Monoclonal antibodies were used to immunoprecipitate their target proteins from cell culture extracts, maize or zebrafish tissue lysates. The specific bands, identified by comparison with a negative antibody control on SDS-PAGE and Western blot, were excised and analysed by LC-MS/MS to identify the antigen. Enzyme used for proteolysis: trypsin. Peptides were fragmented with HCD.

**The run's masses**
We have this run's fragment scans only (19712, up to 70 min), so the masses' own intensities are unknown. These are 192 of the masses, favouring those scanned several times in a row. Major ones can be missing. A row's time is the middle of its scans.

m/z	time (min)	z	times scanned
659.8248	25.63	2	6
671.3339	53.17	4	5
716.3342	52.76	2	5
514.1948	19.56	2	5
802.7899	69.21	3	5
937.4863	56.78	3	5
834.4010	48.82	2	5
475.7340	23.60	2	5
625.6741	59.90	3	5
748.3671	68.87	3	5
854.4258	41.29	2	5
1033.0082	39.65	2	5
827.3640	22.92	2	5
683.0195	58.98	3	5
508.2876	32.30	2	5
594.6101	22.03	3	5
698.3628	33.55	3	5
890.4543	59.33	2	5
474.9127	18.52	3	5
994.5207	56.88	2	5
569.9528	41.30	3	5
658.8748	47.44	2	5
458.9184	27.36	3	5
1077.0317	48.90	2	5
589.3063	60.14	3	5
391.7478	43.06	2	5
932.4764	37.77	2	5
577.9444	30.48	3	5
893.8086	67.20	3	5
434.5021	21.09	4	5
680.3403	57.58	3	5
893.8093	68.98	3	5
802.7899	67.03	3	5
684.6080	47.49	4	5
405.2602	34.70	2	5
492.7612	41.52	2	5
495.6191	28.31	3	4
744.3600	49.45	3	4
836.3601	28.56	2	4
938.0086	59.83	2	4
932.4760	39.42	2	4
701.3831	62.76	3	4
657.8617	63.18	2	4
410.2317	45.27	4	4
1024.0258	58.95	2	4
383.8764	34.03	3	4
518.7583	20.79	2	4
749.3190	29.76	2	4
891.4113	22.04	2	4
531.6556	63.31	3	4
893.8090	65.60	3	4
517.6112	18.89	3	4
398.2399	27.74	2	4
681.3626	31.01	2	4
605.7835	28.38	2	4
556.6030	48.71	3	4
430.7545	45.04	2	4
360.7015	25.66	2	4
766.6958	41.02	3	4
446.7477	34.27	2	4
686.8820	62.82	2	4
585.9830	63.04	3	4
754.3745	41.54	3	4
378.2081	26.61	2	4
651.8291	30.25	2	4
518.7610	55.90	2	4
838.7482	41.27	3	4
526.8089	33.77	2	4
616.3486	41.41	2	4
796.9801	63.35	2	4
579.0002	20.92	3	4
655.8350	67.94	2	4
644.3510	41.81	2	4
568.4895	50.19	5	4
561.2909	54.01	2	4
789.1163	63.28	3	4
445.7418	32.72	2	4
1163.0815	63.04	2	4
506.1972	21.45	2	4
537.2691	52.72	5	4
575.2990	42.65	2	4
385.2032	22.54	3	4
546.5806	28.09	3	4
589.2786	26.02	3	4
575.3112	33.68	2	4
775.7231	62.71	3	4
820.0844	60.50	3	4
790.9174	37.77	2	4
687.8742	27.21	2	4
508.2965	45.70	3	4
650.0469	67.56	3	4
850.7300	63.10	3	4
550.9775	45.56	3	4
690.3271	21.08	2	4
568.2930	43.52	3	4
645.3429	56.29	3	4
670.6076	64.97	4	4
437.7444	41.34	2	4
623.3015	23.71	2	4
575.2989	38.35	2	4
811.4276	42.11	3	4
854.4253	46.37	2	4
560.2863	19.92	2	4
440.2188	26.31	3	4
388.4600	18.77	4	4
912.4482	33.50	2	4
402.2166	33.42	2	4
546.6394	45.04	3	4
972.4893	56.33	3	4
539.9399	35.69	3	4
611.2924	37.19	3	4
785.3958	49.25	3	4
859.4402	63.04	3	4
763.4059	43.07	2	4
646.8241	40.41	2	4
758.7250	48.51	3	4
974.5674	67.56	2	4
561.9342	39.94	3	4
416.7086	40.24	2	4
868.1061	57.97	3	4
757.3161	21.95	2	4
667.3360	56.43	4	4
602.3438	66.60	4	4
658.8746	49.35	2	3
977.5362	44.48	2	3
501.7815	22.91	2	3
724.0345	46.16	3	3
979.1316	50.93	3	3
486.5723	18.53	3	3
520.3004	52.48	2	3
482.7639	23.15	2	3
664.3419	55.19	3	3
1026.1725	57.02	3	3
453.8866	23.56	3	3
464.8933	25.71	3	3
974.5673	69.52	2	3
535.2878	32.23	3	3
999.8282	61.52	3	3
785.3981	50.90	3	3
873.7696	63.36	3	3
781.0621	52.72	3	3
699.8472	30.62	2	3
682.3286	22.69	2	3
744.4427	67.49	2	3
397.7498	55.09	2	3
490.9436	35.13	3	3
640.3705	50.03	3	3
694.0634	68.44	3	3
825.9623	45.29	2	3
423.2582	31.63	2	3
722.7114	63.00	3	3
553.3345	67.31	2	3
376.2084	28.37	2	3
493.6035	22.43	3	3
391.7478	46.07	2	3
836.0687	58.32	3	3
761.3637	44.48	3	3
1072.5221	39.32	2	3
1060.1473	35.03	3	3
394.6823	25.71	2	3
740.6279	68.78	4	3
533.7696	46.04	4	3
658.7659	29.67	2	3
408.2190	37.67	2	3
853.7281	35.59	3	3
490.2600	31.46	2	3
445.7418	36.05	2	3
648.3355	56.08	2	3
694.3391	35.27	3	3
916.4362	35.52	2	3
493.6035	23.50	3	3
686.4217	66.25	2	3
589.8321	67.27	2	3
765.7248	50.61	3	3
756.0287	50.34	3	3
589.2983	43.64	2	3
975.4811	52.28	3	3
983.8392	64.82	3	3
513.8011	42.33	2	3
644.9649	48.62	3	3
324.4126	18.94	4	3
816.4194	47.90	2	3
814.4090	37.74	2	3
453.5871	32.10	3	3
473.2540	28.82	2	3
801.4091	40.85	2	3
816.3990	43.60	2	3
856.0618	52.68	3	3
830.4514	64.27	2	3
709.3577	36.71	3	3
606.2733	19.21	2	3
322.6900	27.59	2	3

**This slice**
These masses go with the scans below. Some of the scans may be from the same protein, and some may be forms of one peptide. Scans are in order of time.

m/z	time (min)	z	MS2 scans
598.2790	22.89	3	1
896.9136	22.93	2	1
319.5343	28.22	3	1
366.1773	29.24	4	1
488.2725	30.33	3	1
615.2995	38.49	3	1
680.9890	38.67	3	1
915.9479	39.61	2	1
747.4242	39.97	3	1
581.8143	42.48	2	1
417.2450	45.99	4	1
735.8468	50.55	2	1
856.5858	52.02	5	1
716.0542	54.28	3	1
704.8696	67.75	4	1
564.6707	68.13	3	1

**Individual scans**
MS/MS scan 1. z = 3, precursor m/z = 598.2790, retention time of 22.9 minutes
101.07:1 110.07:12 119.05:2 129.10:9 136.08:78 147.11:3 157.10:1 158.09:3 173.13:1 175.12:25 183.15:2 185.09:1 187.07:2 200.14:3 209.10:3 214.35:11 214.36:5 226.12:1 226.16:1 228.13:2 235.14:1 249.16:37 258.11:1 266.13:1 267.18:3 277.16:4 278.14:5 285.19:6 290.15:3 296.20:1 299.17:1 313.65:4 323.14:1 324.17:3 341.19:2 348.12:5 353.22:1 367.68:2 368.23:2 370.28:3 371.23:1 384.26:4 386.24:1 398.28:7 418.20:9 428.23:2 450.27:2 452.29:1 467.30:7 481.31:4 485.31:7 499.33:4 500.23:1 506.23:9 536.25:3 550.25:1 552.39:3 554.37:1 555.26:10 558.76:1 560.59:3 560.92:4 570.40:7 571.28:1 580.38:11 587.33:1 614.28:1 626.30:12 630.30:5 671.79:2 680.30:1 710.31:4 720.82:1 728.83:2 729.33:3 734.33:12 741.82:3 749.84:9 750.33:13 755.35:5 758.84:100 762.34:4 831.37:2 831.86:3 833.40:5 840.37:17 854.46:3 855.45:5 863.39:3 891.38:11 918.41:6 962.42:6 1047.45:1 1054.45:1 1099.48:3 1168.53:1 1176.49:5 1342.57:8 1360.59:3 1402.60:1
Peptide call: IYPSREEYEAHQDR (secure)
Fragment annotation:
- immonium Q, 101.07
- immonium H, 110.07
- immonium Y, 136.08
- int(PS-28), 157.10
- y1-17, 158.09
- y1, 175.12
- int(PS), 185.09
- int(AH), 209.10
- a2, 249.16
- int(HQ), 266.13
- b2, 277.16
- y4^2, 278.14
- y2, 290.15
- y5^2, 313.65
- int(PSR), 341.19
- y3, 418.20
- y12^3, 506.23
- y4, 555.26
- y13^3, 560.59
- y13^3+i, 560.92
- y5, 626.30
- y11^2, 710.31
- y12-18^2, 749.84
- y12-17^2, 750.33
- y6, 755.35
- y12^2, 758.84
- int(PSREEY), 762.34
- y13-18^2, 831.37
- y13-17^2, 831.86
- y13^2, 840.37
- y7, 918.41
- y8, 1047.45
- y9, 1176.49
- y11-17, 1402.60

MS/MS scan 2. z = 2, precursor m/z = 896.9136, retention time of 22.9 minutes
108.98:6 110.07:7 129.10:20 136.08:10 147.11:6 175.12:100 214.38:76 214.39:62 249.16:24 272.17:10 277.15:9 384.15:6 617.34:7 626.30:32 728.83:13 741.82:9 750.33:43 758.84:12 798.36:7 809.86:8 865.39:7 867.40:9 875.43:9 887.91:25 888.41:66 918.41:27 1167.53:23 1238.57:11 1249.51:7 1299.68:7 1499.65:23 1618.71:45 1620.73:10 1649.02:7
Same neutral mass as scan 1, at another charge and at about the same time. The peaks in common include scan 1's b2, y1, y5, y7 and y12^2.
Peptide call: IYPSREEYEAHQDR (probable)
Fragment annotation:
- immonium H, 110.07
- immonium Y, 136.08
- y1, 175.12
- a2, 249.16
- b2, 277.15
- b5, 617.34
- y5, 626.30
- y12-17^2, 750.33
- y12^2, 758.84
- b13^2, 809.86
- b7, 875.43
- p-18^2, 887.91
- p-17^2, 888.41
- y7, 918.41
- b9, 1167.53
- b10, 1238.57
- y12-17, 1499.65
- b13, 1618.71

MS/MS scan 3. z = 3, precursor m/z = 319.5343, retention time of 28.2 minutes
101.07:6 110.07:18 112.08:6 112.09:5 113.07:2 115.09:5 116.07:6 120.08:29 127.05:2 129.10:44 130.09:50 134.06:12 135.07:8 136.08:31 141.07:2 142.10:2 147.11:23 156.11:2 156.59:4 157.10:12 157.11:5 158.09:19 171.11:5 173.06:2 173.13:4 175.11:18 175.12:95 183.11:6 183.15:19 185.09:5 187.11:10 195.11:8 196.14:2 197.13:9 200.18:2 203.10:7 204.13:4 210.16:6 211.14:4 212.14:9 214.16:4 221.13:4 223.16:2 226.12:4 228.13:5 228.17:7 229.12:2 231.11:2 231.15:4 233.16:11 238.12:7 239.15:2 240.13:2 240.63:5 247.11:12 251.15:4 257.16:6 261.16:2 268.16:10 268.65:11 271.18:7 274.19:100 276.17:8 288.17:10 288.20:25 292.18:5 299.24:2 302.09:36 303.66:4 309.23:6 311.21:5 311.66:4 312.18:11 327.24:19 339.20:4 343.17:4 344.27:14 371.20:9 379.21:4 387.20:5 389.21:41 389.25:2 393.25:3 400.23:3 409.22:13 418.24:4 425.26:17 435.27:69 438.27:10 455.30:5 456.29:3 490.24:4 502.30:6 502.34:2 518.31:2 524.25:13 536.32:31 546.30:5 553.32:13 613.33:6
Peptide call: KVVQLDVR (secure)
Fragment annotation:
- immonium Q, 101.07
- immonium R-17, 112.09
- y1-18, 157.11
- y1-17, 158.09
- y1, 175.12
- y3^2, 195.11
- a2, 200.18
- b2-18, 210.16
- b2-17, 211.14
- b2, 228.17
- y2-17, 257.16
- y2, 274.19
- a3, 299.24
- b3-18, 309.23
- b3, 327.24
- y3-18, 371.20
- y3, 389.21
- b4-17, 438.27
- b4, 455.30
- y4, 502.30
- y5-17, 613.33

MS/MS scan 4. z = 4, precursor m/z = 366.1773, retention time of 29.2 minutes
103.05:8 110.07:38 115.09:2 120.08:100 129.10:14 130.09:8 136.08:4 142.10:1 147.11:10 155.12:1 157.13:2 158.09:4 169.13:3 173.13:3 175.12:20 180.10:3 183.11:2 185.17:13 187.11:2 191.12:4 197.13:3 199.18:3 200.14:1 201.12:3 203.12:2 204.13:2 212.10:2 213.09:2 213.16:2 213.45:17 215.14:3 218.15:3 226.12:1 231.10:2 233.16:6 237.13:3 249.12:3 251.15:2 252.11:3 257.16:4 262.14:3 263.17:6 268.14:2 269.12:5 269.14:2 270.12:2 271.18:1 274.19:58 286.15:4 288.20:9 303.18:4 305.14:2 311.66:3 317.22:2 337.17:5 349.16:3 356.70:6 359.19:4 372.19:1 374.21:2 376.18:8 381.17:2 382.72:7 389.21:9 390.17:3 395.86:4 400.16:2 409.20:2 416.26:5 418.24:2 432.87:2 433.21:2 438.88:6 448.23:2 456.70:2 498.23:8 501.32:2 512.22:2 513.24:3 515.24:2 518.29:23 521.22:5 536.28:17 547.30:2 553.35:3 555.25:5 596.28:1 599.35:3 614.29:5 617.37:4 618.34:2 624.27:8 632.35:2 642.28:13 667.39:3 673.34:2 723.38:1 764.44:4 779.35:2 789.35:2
Peptide call: FERPDGSHFDVR (secure)
Fragment annotation:
- immonium H, 110.07
- immonium F, 120.08
- y1-17, 158.09
- y1, 175.12
- int(PD), 213.09
- a2, 249.12
- y2-17, 257.16
- int(ER-18), 268.14
- y2, 274.19
- int(ER), 286.15
- y5^2, 337.17
- y3-17, 372.19
- y3, 389.21
- y10^3, 395.86
- int(HFD), 400.16
- y7^2, 409.20
- y11^3, 438.88
- int(ERPD), 498.23
- b4-17, 513.24
- y9^2, 515.24
- y4, 536.28
- y5, 673.34
- b7, 789.35

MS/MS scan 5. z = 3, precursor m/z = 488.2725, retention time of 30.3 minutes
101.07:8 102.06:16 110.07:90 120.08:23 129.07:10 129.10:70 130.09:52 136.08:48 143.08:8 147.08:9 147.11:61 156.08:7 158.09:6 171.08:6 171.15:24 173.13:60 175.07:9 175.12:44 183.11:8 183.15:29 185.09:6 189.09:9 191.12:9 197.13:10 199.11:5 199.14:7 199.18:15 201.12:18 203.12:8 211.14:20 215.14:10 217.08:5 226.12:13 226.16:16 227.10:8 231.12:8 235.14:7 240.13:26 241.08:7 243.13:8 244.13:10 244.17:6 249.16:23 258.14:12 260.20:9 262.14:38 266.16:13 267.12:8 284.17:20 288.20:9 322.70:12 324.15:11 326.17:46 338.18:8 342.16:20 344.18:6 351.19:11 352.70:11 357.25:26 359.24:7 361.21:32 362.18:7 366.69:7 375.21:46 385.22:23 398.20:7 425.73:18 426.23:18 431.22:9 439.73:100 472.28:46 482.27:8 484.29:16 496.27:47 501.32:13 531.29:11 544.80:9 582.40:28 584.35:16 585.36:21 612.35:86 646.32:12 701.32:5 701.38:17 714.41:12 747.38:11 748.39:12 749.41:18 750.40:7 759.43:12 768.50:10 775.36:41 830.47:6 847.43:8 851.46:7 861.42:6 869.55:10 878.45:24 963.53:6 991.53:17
Peptide call: IRDVQHELPLDK (secure)
Fragment annotation:
- immonium Q, 101.07
- immonium E, 102.06
- immonium H, 110.07
- y1-18, 129.10
- y1-17, 130.09
- y1, 147.11
- int(LP-28), 183.15
- int(LP), 211.14
- int(EL-28), 215.14
- int(EL), 243.13
- y2-18, 244.13
- y2, 262.14
- int(PLD), 326.17
- b6-17^2, 366.69
- b6^2, 375.21
- b3, 385.22
- y7^2, 426.23
- b7-17^2, 431.22
- b7^2, 439.73
- y4, 472.28
- p-18^3, 482.27
- b4, 484.29
- b8^2, 496.27
- y9-17^2, 531.29
- b9^2, 544.80
- a5, 584.35
- y5, 585.36
- b5, 612.35
- y6, 714.41
- b6, 749.41
- y7, 851.46
- b7-17, 861.42
- b7, 878.45
- a8, 963.53
- b8, 991.53

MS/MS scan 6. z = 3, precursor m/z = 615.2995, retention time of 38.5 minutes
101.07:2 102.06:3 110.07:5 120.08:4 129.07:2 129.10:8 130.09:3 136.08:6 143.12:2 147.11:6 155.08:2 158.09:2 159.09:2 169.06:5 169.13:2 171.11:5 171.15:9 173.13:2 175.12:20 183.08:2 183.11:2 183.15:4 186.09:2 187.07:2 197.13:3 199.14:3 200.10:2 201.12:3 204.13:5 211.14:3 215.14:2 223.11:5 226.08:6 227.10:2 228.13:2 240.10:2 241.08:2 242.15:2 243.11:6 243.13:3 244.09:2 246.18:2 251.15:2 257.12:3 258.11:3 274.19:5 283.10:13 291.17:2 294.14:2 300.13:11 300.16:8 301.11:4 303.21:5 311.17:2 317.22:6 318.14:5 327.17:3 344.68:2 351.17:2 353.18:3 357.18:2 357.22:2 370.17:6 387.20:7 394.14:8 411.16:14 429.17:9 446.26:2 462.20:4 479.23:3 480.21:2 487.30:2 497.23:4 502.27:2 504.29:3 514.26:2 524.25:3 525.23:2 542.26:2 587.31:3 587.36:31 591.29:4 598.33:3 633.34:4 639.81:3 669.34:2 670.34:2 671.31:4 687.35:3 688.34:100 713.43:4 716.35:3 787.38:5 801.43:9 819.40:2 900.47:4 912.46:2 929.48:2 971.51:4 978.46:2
Peptide call: AQGM[Oxidation]PESGVALAEGFHAR (probable)
Fragment annotation:
- immonium Q, 101.07
- immonium E, 102.06
- immonium H, 110.07
- immonium F, 120.08
- y1-17, 158.09
- y1, 175.12
- b2-17, 183.08
- b2, 200.10
- b3-17, 240.10
- b3, 257.12
- y5, 587.31
- y6, 716.35
- y7, 787.38
- y8, 900.47
- y9, 971.51

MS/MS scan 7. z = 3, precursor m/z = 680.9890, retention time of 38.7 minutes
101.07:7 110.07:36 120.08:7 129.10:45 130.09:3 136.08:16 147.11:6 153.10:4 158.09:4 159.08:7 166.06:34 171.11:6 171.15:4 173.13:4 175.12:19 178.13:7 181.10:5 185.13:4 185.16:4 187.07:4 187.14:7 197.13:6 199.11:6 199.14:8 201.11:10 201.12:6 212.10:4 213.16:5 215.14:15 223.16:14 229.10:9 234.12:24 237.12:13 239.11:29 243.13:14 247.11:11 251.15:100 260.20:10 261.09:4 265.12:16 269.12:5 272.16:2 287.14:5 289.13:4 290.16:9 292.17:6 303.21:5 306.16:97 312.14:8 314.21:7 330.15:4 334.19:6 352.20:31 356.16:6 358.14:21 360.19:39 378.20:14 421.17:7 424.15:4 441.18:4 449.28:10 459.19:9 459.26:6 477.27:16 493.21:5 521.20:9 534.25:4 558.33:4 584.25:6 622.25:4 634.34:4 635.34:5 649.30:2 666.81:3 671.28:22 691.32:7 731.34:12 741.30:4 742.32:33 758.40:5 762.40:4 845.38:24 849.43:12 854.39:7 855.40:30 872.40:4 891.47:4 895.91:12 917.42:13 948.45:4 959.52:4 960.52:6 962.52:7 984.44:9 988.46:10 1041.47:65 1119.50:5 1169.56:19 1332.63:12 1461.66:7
Peptide call: IHTPMEYKGELASYDMR (secure)
Fragment annotation:
- immonium H, 110.07
- immonium Y, 136.08
- y1-17, 158.09
- int(AS), 159.08
- int(TP-28), 171.11
- y1, 175.12
- int(TP-18), 181.10
- int(LA), 185.13
- int(GE), 187.07
- int(TP), 199.11
- int(PM-28), 201.11
- int(EL-28), 215.14
- a2, 223.16
- int(PM), 229.10
- int(HT), 239.11
- int(EL), 243.13
- b2, 251.15
- int(ME), 261.09
- int(LAS), 272.16
- y2-17, 289.13
- int(YK), 292.17
- y2, 306.16
- int(TPM-18), 312.14
- int(TPM), 330.15
- b3-18, 334.19
- b3, 352.20
- int(PME), 358.14
- int(MEY), 424.15
- int(TPME), 459.19
- int(PMEY), 521.20
- y4, 584.25
- int(PMEYK), 649.30
- y11^2, 666.81
- y5, 671.28
- b6-18, 691.32
- y12^2, 731.34
- y6, 742.32
- y14^2, 845.38
- b7-18, 854.39
- y7, 855.40
- b7, 872.40
- y15^2, 895.91
- y8, 984.44
- y9, 1041.47
- y10, 1169.56
- y11, 1332.63
- y12, 1461.66

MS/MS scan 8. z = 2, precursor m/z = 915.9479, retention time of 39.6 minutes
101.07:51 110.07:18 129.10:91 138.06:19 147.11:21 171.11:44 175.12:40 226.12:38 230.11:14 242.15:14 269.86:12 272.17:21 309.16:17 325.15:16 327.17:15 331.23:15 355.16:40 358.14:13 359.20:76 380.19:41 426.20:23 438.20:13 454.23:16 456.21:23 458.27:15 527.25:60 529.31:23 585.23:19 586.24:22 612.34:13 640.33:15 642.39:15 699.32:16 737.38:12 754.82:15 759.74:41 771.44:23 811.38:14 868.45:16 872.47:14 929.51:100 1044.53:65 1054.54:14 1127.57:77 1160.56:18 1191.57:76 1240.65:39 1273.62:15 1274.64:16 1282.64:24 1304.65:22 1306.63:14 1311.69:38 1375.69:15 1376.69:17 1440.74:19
Peptide call: TPQEAIM[Oxidation]DGTEIAVSPR (secure)
Fragment annotation:
- immonium Q, 101.07
- a2, 171.11
- y1, 175.12
- int(PQ), 226.12
- y2, 272.17
- b3-18, 309.16
- b3, 327.17
- int(PQE), 355.16
- y3, 359.20
- int(PQEA), 426.20
- b4-18, 438.20
- b4, 456.21
- y4, 458.27
- b5, 527.25
- y5, 529.31
- a6, 612.34
- b6, 640.33
- y6, 642.39
- y7, 771.44
- y8, 872.47
- y9, 929.51
- y10, 1044.53
- y11-64, 1127.57
- y11, 1191.57
- y12-64, 1240.65
- y12, 1304.65
- y13-64, 1311.69
- y13, 1375.69
- y13+i, 1376.69
- y14-64, 1440.74

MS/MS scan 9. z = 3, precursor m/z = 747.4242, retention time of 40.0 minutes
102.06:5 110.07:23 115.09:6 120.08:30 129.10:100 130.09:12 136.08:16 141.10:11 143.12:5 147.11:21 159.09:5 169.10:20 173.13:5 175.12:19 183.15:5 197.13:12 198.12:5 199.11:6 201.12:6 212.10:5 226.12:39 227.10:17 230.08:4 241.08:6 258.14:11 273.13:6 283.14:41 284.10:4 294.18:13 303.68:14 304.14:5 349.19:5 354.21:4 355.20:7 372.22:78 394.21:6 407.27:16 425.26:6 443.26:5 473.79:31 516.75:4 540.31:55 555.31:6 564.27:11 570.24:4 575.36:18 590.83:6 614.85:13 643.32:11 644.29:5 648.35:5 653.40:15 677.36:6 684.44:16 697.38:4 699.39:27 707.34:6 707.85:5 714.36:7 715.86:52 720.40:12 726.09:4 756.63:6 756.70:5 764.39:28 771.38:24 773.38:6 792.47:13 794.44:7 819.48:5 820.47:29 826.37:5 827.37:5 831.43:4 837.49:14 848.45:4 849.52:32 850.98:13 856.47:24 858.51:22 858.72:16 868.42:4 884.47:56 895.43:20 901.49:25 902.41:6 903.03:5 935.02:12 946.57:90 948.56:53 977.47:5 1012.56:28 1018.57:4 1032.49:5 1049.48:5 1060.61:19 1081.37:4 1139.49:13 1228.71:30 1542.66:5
Peptide call: M[Oxidation]RPEIAGLKPANPPVLPAPQK (secure)
Fragment annotation:
- immonium E, 102.06
- y1-18, 129.10
- y1-17, 130.09
- y1, 147.11
- y2-17, 258.14
- int(PAN), 283.14
- int(PPV), 294.18
- b2, 304.14
- y3-18, 354.21
- y3-17, 355.20
- y3, 372.22
- int(PAPQ), 394.21
- int(PPVL), 407.27
- y8^2, 425.26
- y4, 443.26
- y9^2, 473.79
- y5, 540.31
- b10^2, 555.31
- int(PPVLPA), 575.36
- b11^2, 590.83
- y12^2, 614.85
- b5, 643.32
- y6, 653.40
- b6, 714.36
- p-64^3, 726.09
- b7, 771.38
- b15^2, 794.44
- b8-64, 820.47
- y8, 849.52
- b16^2, 850.98
- a8, 856.47
- b8, 884.47
- b18^2, 935.02
- y9, 946.57
- b9-64, 948.56
- b9, 1012.56
- y10, 1060.61
- y12, 1228.71

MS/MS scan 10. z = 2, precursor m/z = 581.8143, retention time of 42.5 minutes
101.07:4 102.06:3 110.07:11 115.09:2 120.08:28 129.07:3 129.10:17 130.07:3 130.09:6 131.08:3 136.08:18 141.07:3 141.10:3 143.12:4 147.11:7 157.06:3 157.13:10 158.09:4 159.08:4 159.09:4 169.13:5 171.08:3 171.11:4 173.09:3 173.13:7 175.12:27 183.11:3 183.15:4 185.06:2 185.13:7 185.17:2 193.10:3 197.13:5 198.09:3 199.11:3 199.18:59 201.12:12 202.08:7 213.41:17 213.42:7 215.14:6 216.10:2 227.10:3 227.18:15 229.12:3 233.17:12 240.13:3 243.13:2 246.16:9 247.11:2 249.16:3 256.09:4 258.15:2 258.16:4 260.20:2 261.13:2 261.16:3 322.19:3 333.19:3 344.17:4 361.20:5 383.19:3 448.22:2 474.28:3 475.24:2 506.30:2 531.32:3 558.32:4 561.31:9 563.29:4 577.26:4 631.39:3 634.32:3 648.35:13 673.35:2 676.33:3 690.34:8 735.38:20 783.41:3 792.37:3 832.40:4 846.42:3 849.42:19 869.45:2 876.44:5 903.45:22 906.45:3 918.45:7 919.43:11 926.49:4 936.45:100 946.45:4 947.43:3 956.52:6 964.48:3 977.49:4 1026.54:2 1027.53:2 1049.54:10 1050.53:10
Peptide call: LLSNSSSLWR (secure)
Fragment annotation:
- y1-17, 158.09
- immonium W, 159.09
- int(LS-28), 173.13
- y1, 175.12
- int(LS-18), 183.11
- a2, 199.18
- int(LS), 201.12
- int(SN), 202.08
- b2, 227.18
- y2-17, 344.17
- y2, 361.20
- y3, 474.28
- y4, 561.31
- y5, 648.35
- y6, 735.38
- y7-17, 832.40
- y7, 849.42
- y8-18, 918.45
- y8-17, 919.43
- y8, 936.45
- y9, 1049.54

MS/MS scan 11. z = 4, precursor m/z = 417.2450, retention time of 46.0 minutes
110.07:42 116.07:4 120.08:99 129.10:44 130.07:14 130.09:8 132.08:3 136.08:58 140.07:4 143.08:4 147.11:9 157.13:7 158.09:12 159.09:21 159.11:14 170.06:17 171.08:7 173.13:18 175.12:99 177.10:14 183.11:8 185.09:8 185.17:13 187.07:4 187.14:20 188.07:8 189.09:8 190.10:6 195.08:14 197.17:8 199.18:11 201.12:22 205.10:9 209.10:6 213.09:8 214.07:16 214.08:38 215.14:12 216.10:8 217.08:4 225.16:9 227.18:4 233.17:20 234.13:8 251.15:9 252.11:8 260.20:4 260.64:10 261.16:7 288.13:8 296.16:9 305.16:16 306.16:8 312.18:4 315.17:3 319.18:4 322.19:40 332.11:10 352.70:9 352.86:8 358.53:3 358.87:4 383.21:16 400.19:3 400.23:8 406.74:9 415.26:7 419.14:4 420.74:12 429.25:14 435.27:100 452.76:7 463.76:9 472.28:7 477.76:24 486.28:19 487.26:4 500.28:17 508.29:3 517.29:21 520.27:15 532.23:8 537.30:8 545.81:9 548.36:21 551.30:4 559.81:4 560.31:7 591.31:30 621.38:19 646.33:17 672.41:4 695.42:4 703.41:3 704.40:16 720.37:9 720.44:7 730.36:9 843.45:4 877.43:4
Peptide call: KLVEHLHNFILFR (secure)
Fragment annotation:
- immonium H, 110.07
- immonium F, 120.08
- y1-17, 158.09
- y1, 175.12
- b2-17, 225.16
- y2-17, 305.16
- y2, 322.19
- b7-17^2, 420.74
- b7^2, 429.25
- y3, 435.27
- b8-17^2, 477.76
- b8^2, 486.28
- y4, 548.36
- b9-17^2, 551.30
- b9^2, 559.81
- y5, 695.42
- b6-17, 703.41
- b6, 720.44
Probable co-eluting peptide: LSTDDLNSLIAHAHR, charge 4, m/z 416.47; its peaks: b2 201.12, y2 312.18, y3 383.21, y4 520.27, b5 532.23, y5 591.31, y6 704.40

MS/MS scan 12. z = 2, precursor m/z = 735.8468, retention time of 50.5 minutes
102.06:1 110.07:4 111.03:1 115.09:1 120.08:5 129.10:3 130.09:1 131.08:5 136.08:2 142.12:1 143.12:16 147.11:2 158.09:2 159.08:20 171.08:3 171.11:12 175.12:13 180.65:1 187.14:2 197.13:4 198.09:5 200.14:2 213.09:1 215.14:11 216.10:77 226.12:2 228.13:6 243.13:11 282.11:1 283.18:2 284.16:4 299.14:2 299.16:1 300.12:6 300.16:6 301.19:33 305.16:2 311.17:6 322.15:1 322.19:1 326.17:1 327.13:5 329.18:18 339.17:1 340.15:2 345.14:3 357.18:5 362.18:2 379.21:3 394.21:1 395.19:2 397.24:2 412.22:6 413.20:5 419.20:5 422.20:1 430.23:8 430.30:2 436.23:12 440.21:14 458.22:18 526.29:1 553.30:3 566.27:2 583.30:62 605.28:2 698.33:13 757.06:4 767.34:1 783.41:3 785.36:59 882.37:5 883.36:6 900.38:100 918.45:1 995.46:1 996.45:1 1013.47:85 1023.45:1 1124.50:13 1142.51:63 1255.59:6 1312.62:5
Peptide call: TGGLEIDSDFGGFR (secure)
Fragment annotation:
- immonium E, 102.06
- immonium F, 120.08
- a2, 131.08
- int(GL-28), 143.12
- y1-17, 158.09
- b2, 159.08
- int(GL), 171.11
- y1, 175.12
- b3-18, 198.09
- int(LE-28), 215.14
- b3, 216.10
- int(GGL), 228.13
- int(LE), 243.13
- int(GLE), 300.16
- a4, 301.19
- y2-17, 305.16
- b4-18, 311.17
- y2, 322.19
- b4, 329.18
- int(GGLE), 357.18
- y3-17, 362.18
- y3, 379.21
- y4-17, 419.20
- a5, 430.23
- y4, 436.23
- b5-18, 440.21
- b5, 458.22
- b6-18, 553.30
- y5-17, 566.27
- y5, 583.30
- y6, 698.33
- y7-18, 767.34
- y7, 785.36
- y8-18, 882.37
- y8-17, 883.36
- y8, 900.38
- y9-18, 995.46
- y9-17, 996.45
- y9, 1013.47
- y10-18, 1124.50
- y10, 1142.51
- y11, 1255.59
- y12, 1312.62

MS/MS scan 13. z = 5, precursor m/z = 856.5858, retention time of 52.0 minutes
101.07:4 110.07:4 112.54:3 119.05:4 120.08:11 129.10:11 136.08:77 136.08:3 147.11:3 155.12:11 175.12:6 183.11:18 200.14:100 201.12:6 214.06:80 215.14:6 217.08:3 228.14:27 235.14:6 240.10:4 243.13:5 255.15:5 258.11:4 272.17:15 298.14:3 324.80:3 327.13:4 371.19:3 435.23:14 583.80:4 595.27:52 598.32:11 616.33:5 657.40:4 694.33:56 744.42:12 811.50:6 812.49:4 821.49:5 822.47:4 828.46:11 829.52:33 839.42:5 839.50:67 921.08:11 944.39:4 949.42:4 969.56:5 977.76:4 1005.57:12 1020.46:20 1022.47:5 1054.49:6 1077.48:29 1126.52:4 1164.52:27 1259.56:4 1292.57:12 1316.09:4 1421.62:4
Peptide call: NIGGDEDDKNIGSDEDHLSLKEFSELEQSGYYVC[Carbamidomethyl]YPR (probable)
Fragment annotation:
- immonium Q, 101.07
- immonium H, 110.07
- immonium F, 120.08
- immonium Y, 136.08
- y1, 175.12
- int(LS-18), 183.11
- a2, 200.14
- int(LS), 201.12
- int(EL-28), 215.14
- int(SE), 217.08
- b2, 228.14
- int(EQ-18), 240.10
- int(EL), 243.13
- y2-17, 255.15
- int(EQ), 258.11
- y2, 272.17
- y4^2, 298.14
- int(YY), 327.13
- int(LEQ), 371.19
- y3, 435.23
- y4, 595.27
- y5, 694.33
- b9, 944.39
- y15^2, 949.42
- y7, 1020.46
- y8, 1077.48
- y9, 1164.52
- y10, 1292.57
- y11, 1421.62

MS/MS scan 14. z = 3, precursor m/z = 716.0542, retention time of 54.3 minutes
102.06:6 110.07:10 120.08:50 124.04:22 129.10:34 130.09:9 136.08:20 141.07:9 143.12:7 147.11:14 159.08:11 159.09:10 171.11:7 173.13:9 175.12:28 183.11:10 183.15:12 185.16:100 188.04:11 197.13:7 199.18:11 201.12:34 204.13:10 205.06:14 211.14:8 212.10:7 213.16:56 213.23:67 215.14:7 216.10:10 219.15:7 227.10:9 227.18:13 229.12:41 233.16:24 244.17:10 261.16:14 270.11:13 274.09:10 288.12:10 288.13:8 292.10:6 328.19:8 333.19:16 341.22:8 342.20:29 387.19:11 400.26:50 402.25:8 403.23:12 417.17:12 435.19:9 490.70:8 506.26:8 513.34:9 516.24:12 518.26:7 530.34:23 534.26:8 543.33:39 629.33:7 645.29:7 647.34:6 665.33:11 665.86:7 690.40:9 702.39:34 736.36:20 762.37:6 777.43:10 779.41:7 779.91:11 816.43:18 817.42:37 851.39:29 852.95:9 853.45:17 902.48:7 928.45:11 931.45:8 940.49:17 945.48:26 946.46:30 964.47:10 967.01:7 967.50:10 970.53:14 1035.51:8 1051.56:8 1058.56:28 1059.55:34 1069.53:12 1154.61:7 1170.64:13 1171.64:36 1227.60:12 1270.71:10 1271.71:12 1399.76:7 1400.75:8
Peptide call: IVEVFGTEVLLENGDINRK picked at isotope +1 (favoured)
Fragment annotation:
- immonium E, 102.06
- immonium F, 120.08
- y1-18, 129.10
- y1-17, 130.09
- y1, 147.11
- a2, 185.16
- b2, 213.16
- int(GTE-18), 270.11
- int(GTE), 288.12
- int(VEV), 328.19
- b3, 342.20
- int(GTEV), 387.19
- int(FGTE), 435.19
- y4, 530.34
- y6, 702.39
- y14^2, 779.41
- y14^2+i, 779.91
- y7, 816.43
- y15^2, 852.95
- y15^2+i, 853.45
- y16^2, 902.48
- y8-17, 928.45
- y8, 945.48
- y17^2, 967.01
- y9, 1058.56
- y10-17, 1154.61
- y10, 1171.64
- y11, 1270.71
- y11+i, 1271.71
- y12, 1399.76

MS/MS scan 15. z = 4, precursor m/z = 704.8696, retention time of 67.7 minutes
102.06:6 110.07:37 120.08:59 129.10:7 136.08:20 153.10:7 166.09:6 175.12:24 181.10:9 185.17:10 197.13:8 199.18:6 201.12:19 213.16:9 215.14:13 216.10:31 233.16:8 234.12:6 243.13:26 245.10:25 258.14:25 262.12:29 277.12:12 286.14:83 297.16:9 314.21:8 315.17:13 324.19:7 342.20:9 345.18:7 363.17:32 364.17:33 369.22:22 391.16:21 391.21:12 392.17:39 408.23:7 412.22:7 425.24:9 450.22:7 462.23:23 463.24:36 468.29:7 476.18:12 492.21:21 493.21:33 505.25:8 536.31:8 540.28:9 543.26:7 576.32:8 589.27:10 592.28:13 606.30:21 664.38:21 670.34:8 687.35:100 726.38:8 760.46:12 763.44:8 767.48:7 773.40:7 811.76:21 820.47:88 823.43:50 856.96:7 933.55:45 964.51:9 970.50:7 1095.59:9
Peptide call: DGLVPM[Oxidation]FINTHSGLFTHLGVFTLGAR (probable)
Fragment annotation:
- immonium H, 110.07
- immonium F, 120.08
- y1, 175.12
- a3, 258.14
- b3, 286.14
- int(PM[Oxidation]F), 392.17
- int(PM[Oxidation]FI), 505.25
- y6, 664.38
- y7, 763.44
- y8, 820.47
- y16^2, 856.96
- y9, 933.55
- y18^2, 964.51

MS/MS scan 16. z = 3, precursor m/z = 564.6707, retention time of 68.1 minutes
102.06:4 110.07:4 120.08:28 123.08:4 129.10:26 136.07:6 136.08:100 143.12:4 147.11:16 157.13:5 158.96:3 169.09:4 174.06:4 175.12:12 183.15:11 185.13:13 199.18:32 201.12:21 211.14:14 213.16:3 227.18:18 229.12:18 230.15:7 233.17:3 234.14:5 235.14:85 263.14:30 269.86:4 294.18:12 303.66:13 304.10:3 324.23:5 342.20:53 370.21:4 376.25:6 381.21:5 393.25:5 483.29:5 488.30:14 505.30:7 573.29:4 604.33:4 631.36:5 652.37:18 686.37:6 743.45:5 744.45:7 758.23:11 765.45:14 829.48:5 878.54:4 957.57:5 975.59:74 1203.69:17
Peptide call: YVILDIPLLFETKK (secure)
Fragment annotation:
- immonium E, 102.06
- immonium F, 120.08
- y1-18, 129.10
- immonium Y, 136.08
- y1, 147.11
- int(IP-28), 183.15
- int(IL-28), 199.18
- int(LD-28), 201.12
- int(IP), 211.14
- int(VI), 213.16
- int(IL), 227.18
- int(LD), 229.12
- int(TK), 230.15
- a2, 235.14
- b2, 263.14
- int(IPL), 324.23
- int(ILD), 342.20
- y3, 376.25
- y8^2, 488.30
- y4, 505.30
- b5, 604.33
- y5, 652.37
- y6, 765.45
- y7, 878.54
- y8-18, 957.57
- y8, 975.59
- y10, 1203.69

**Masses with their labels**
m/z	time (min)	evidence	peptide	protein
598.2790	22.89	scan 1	IYPSREEYEAHQDR	RING1
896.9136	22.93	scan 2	IYPSREEYEAHQDR	RING1
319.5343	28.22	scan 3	KVVQLDVR	AIFM1
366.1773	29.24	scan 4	FERPDGSHFDVR	POLDIP2
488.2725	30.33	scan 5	IRDVQHELPLDK	NDUFAF1
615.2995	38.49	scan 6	AQGM[Oxidation]PESGVALAEGFHAR	MFN1
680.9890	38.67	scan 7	IHTPMEYKGELASYDMR	IDH3B
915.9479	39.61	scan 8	TPQEAIM[Oxidation]DGTEIAVSPR	RING1
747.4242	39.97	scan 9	M[Oxidation]RPEIAGLKPANPPVLPAPQK	MAN1B1
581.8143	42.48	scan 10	LLSNSSSLWR	TARS2
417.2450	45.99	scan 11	KLVEHLHNFILFR	ABCD3
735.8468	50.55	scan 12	TGGLEIDSDFGGFR	AIFM1
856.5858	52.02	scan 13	NIGGDEDDKNIGSDEDHLSLKEFSELEQSGYYVC[Carbamidomethyl]YPR	CD3E
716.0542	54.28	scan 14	IVEVFGTEVLLENGDINRK picked at isotope +1 (uncertain)	DCAKD, if the peptide is right
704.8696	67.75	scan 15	DGLVPM[Oxidation]FINTHSGLFTHLGVFTLGAR	MAN1B1
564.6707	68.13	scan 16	YVILDIPLLFETKK	DCAKD

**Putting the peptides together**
- Scans 1, 2 and 8: 2 peptides of E3 ubiquitin-protein ligase RING1 (RING1, Q06587, Homo sapiens). These scans cover residues 24-40 and 110-123 of its 406 residues.
- Scans 3 and 12: 2 peptides of Apoptosis-inducing factor 1, mitochondrial (AIFM1, O95831, Homo sapiens). These scans cover residues 232-239 and 409-422 of its 613 residues.
- Scans 9 and 15: 2 peptides of Endoplasmic reticulum mannosyl-oligosaccharide 1,2-alpha-mannosidase (MAN1B1, Q9UKM7, Homo sapiens). These scans cover residues 121-141 and 436-461 of its 699 residues.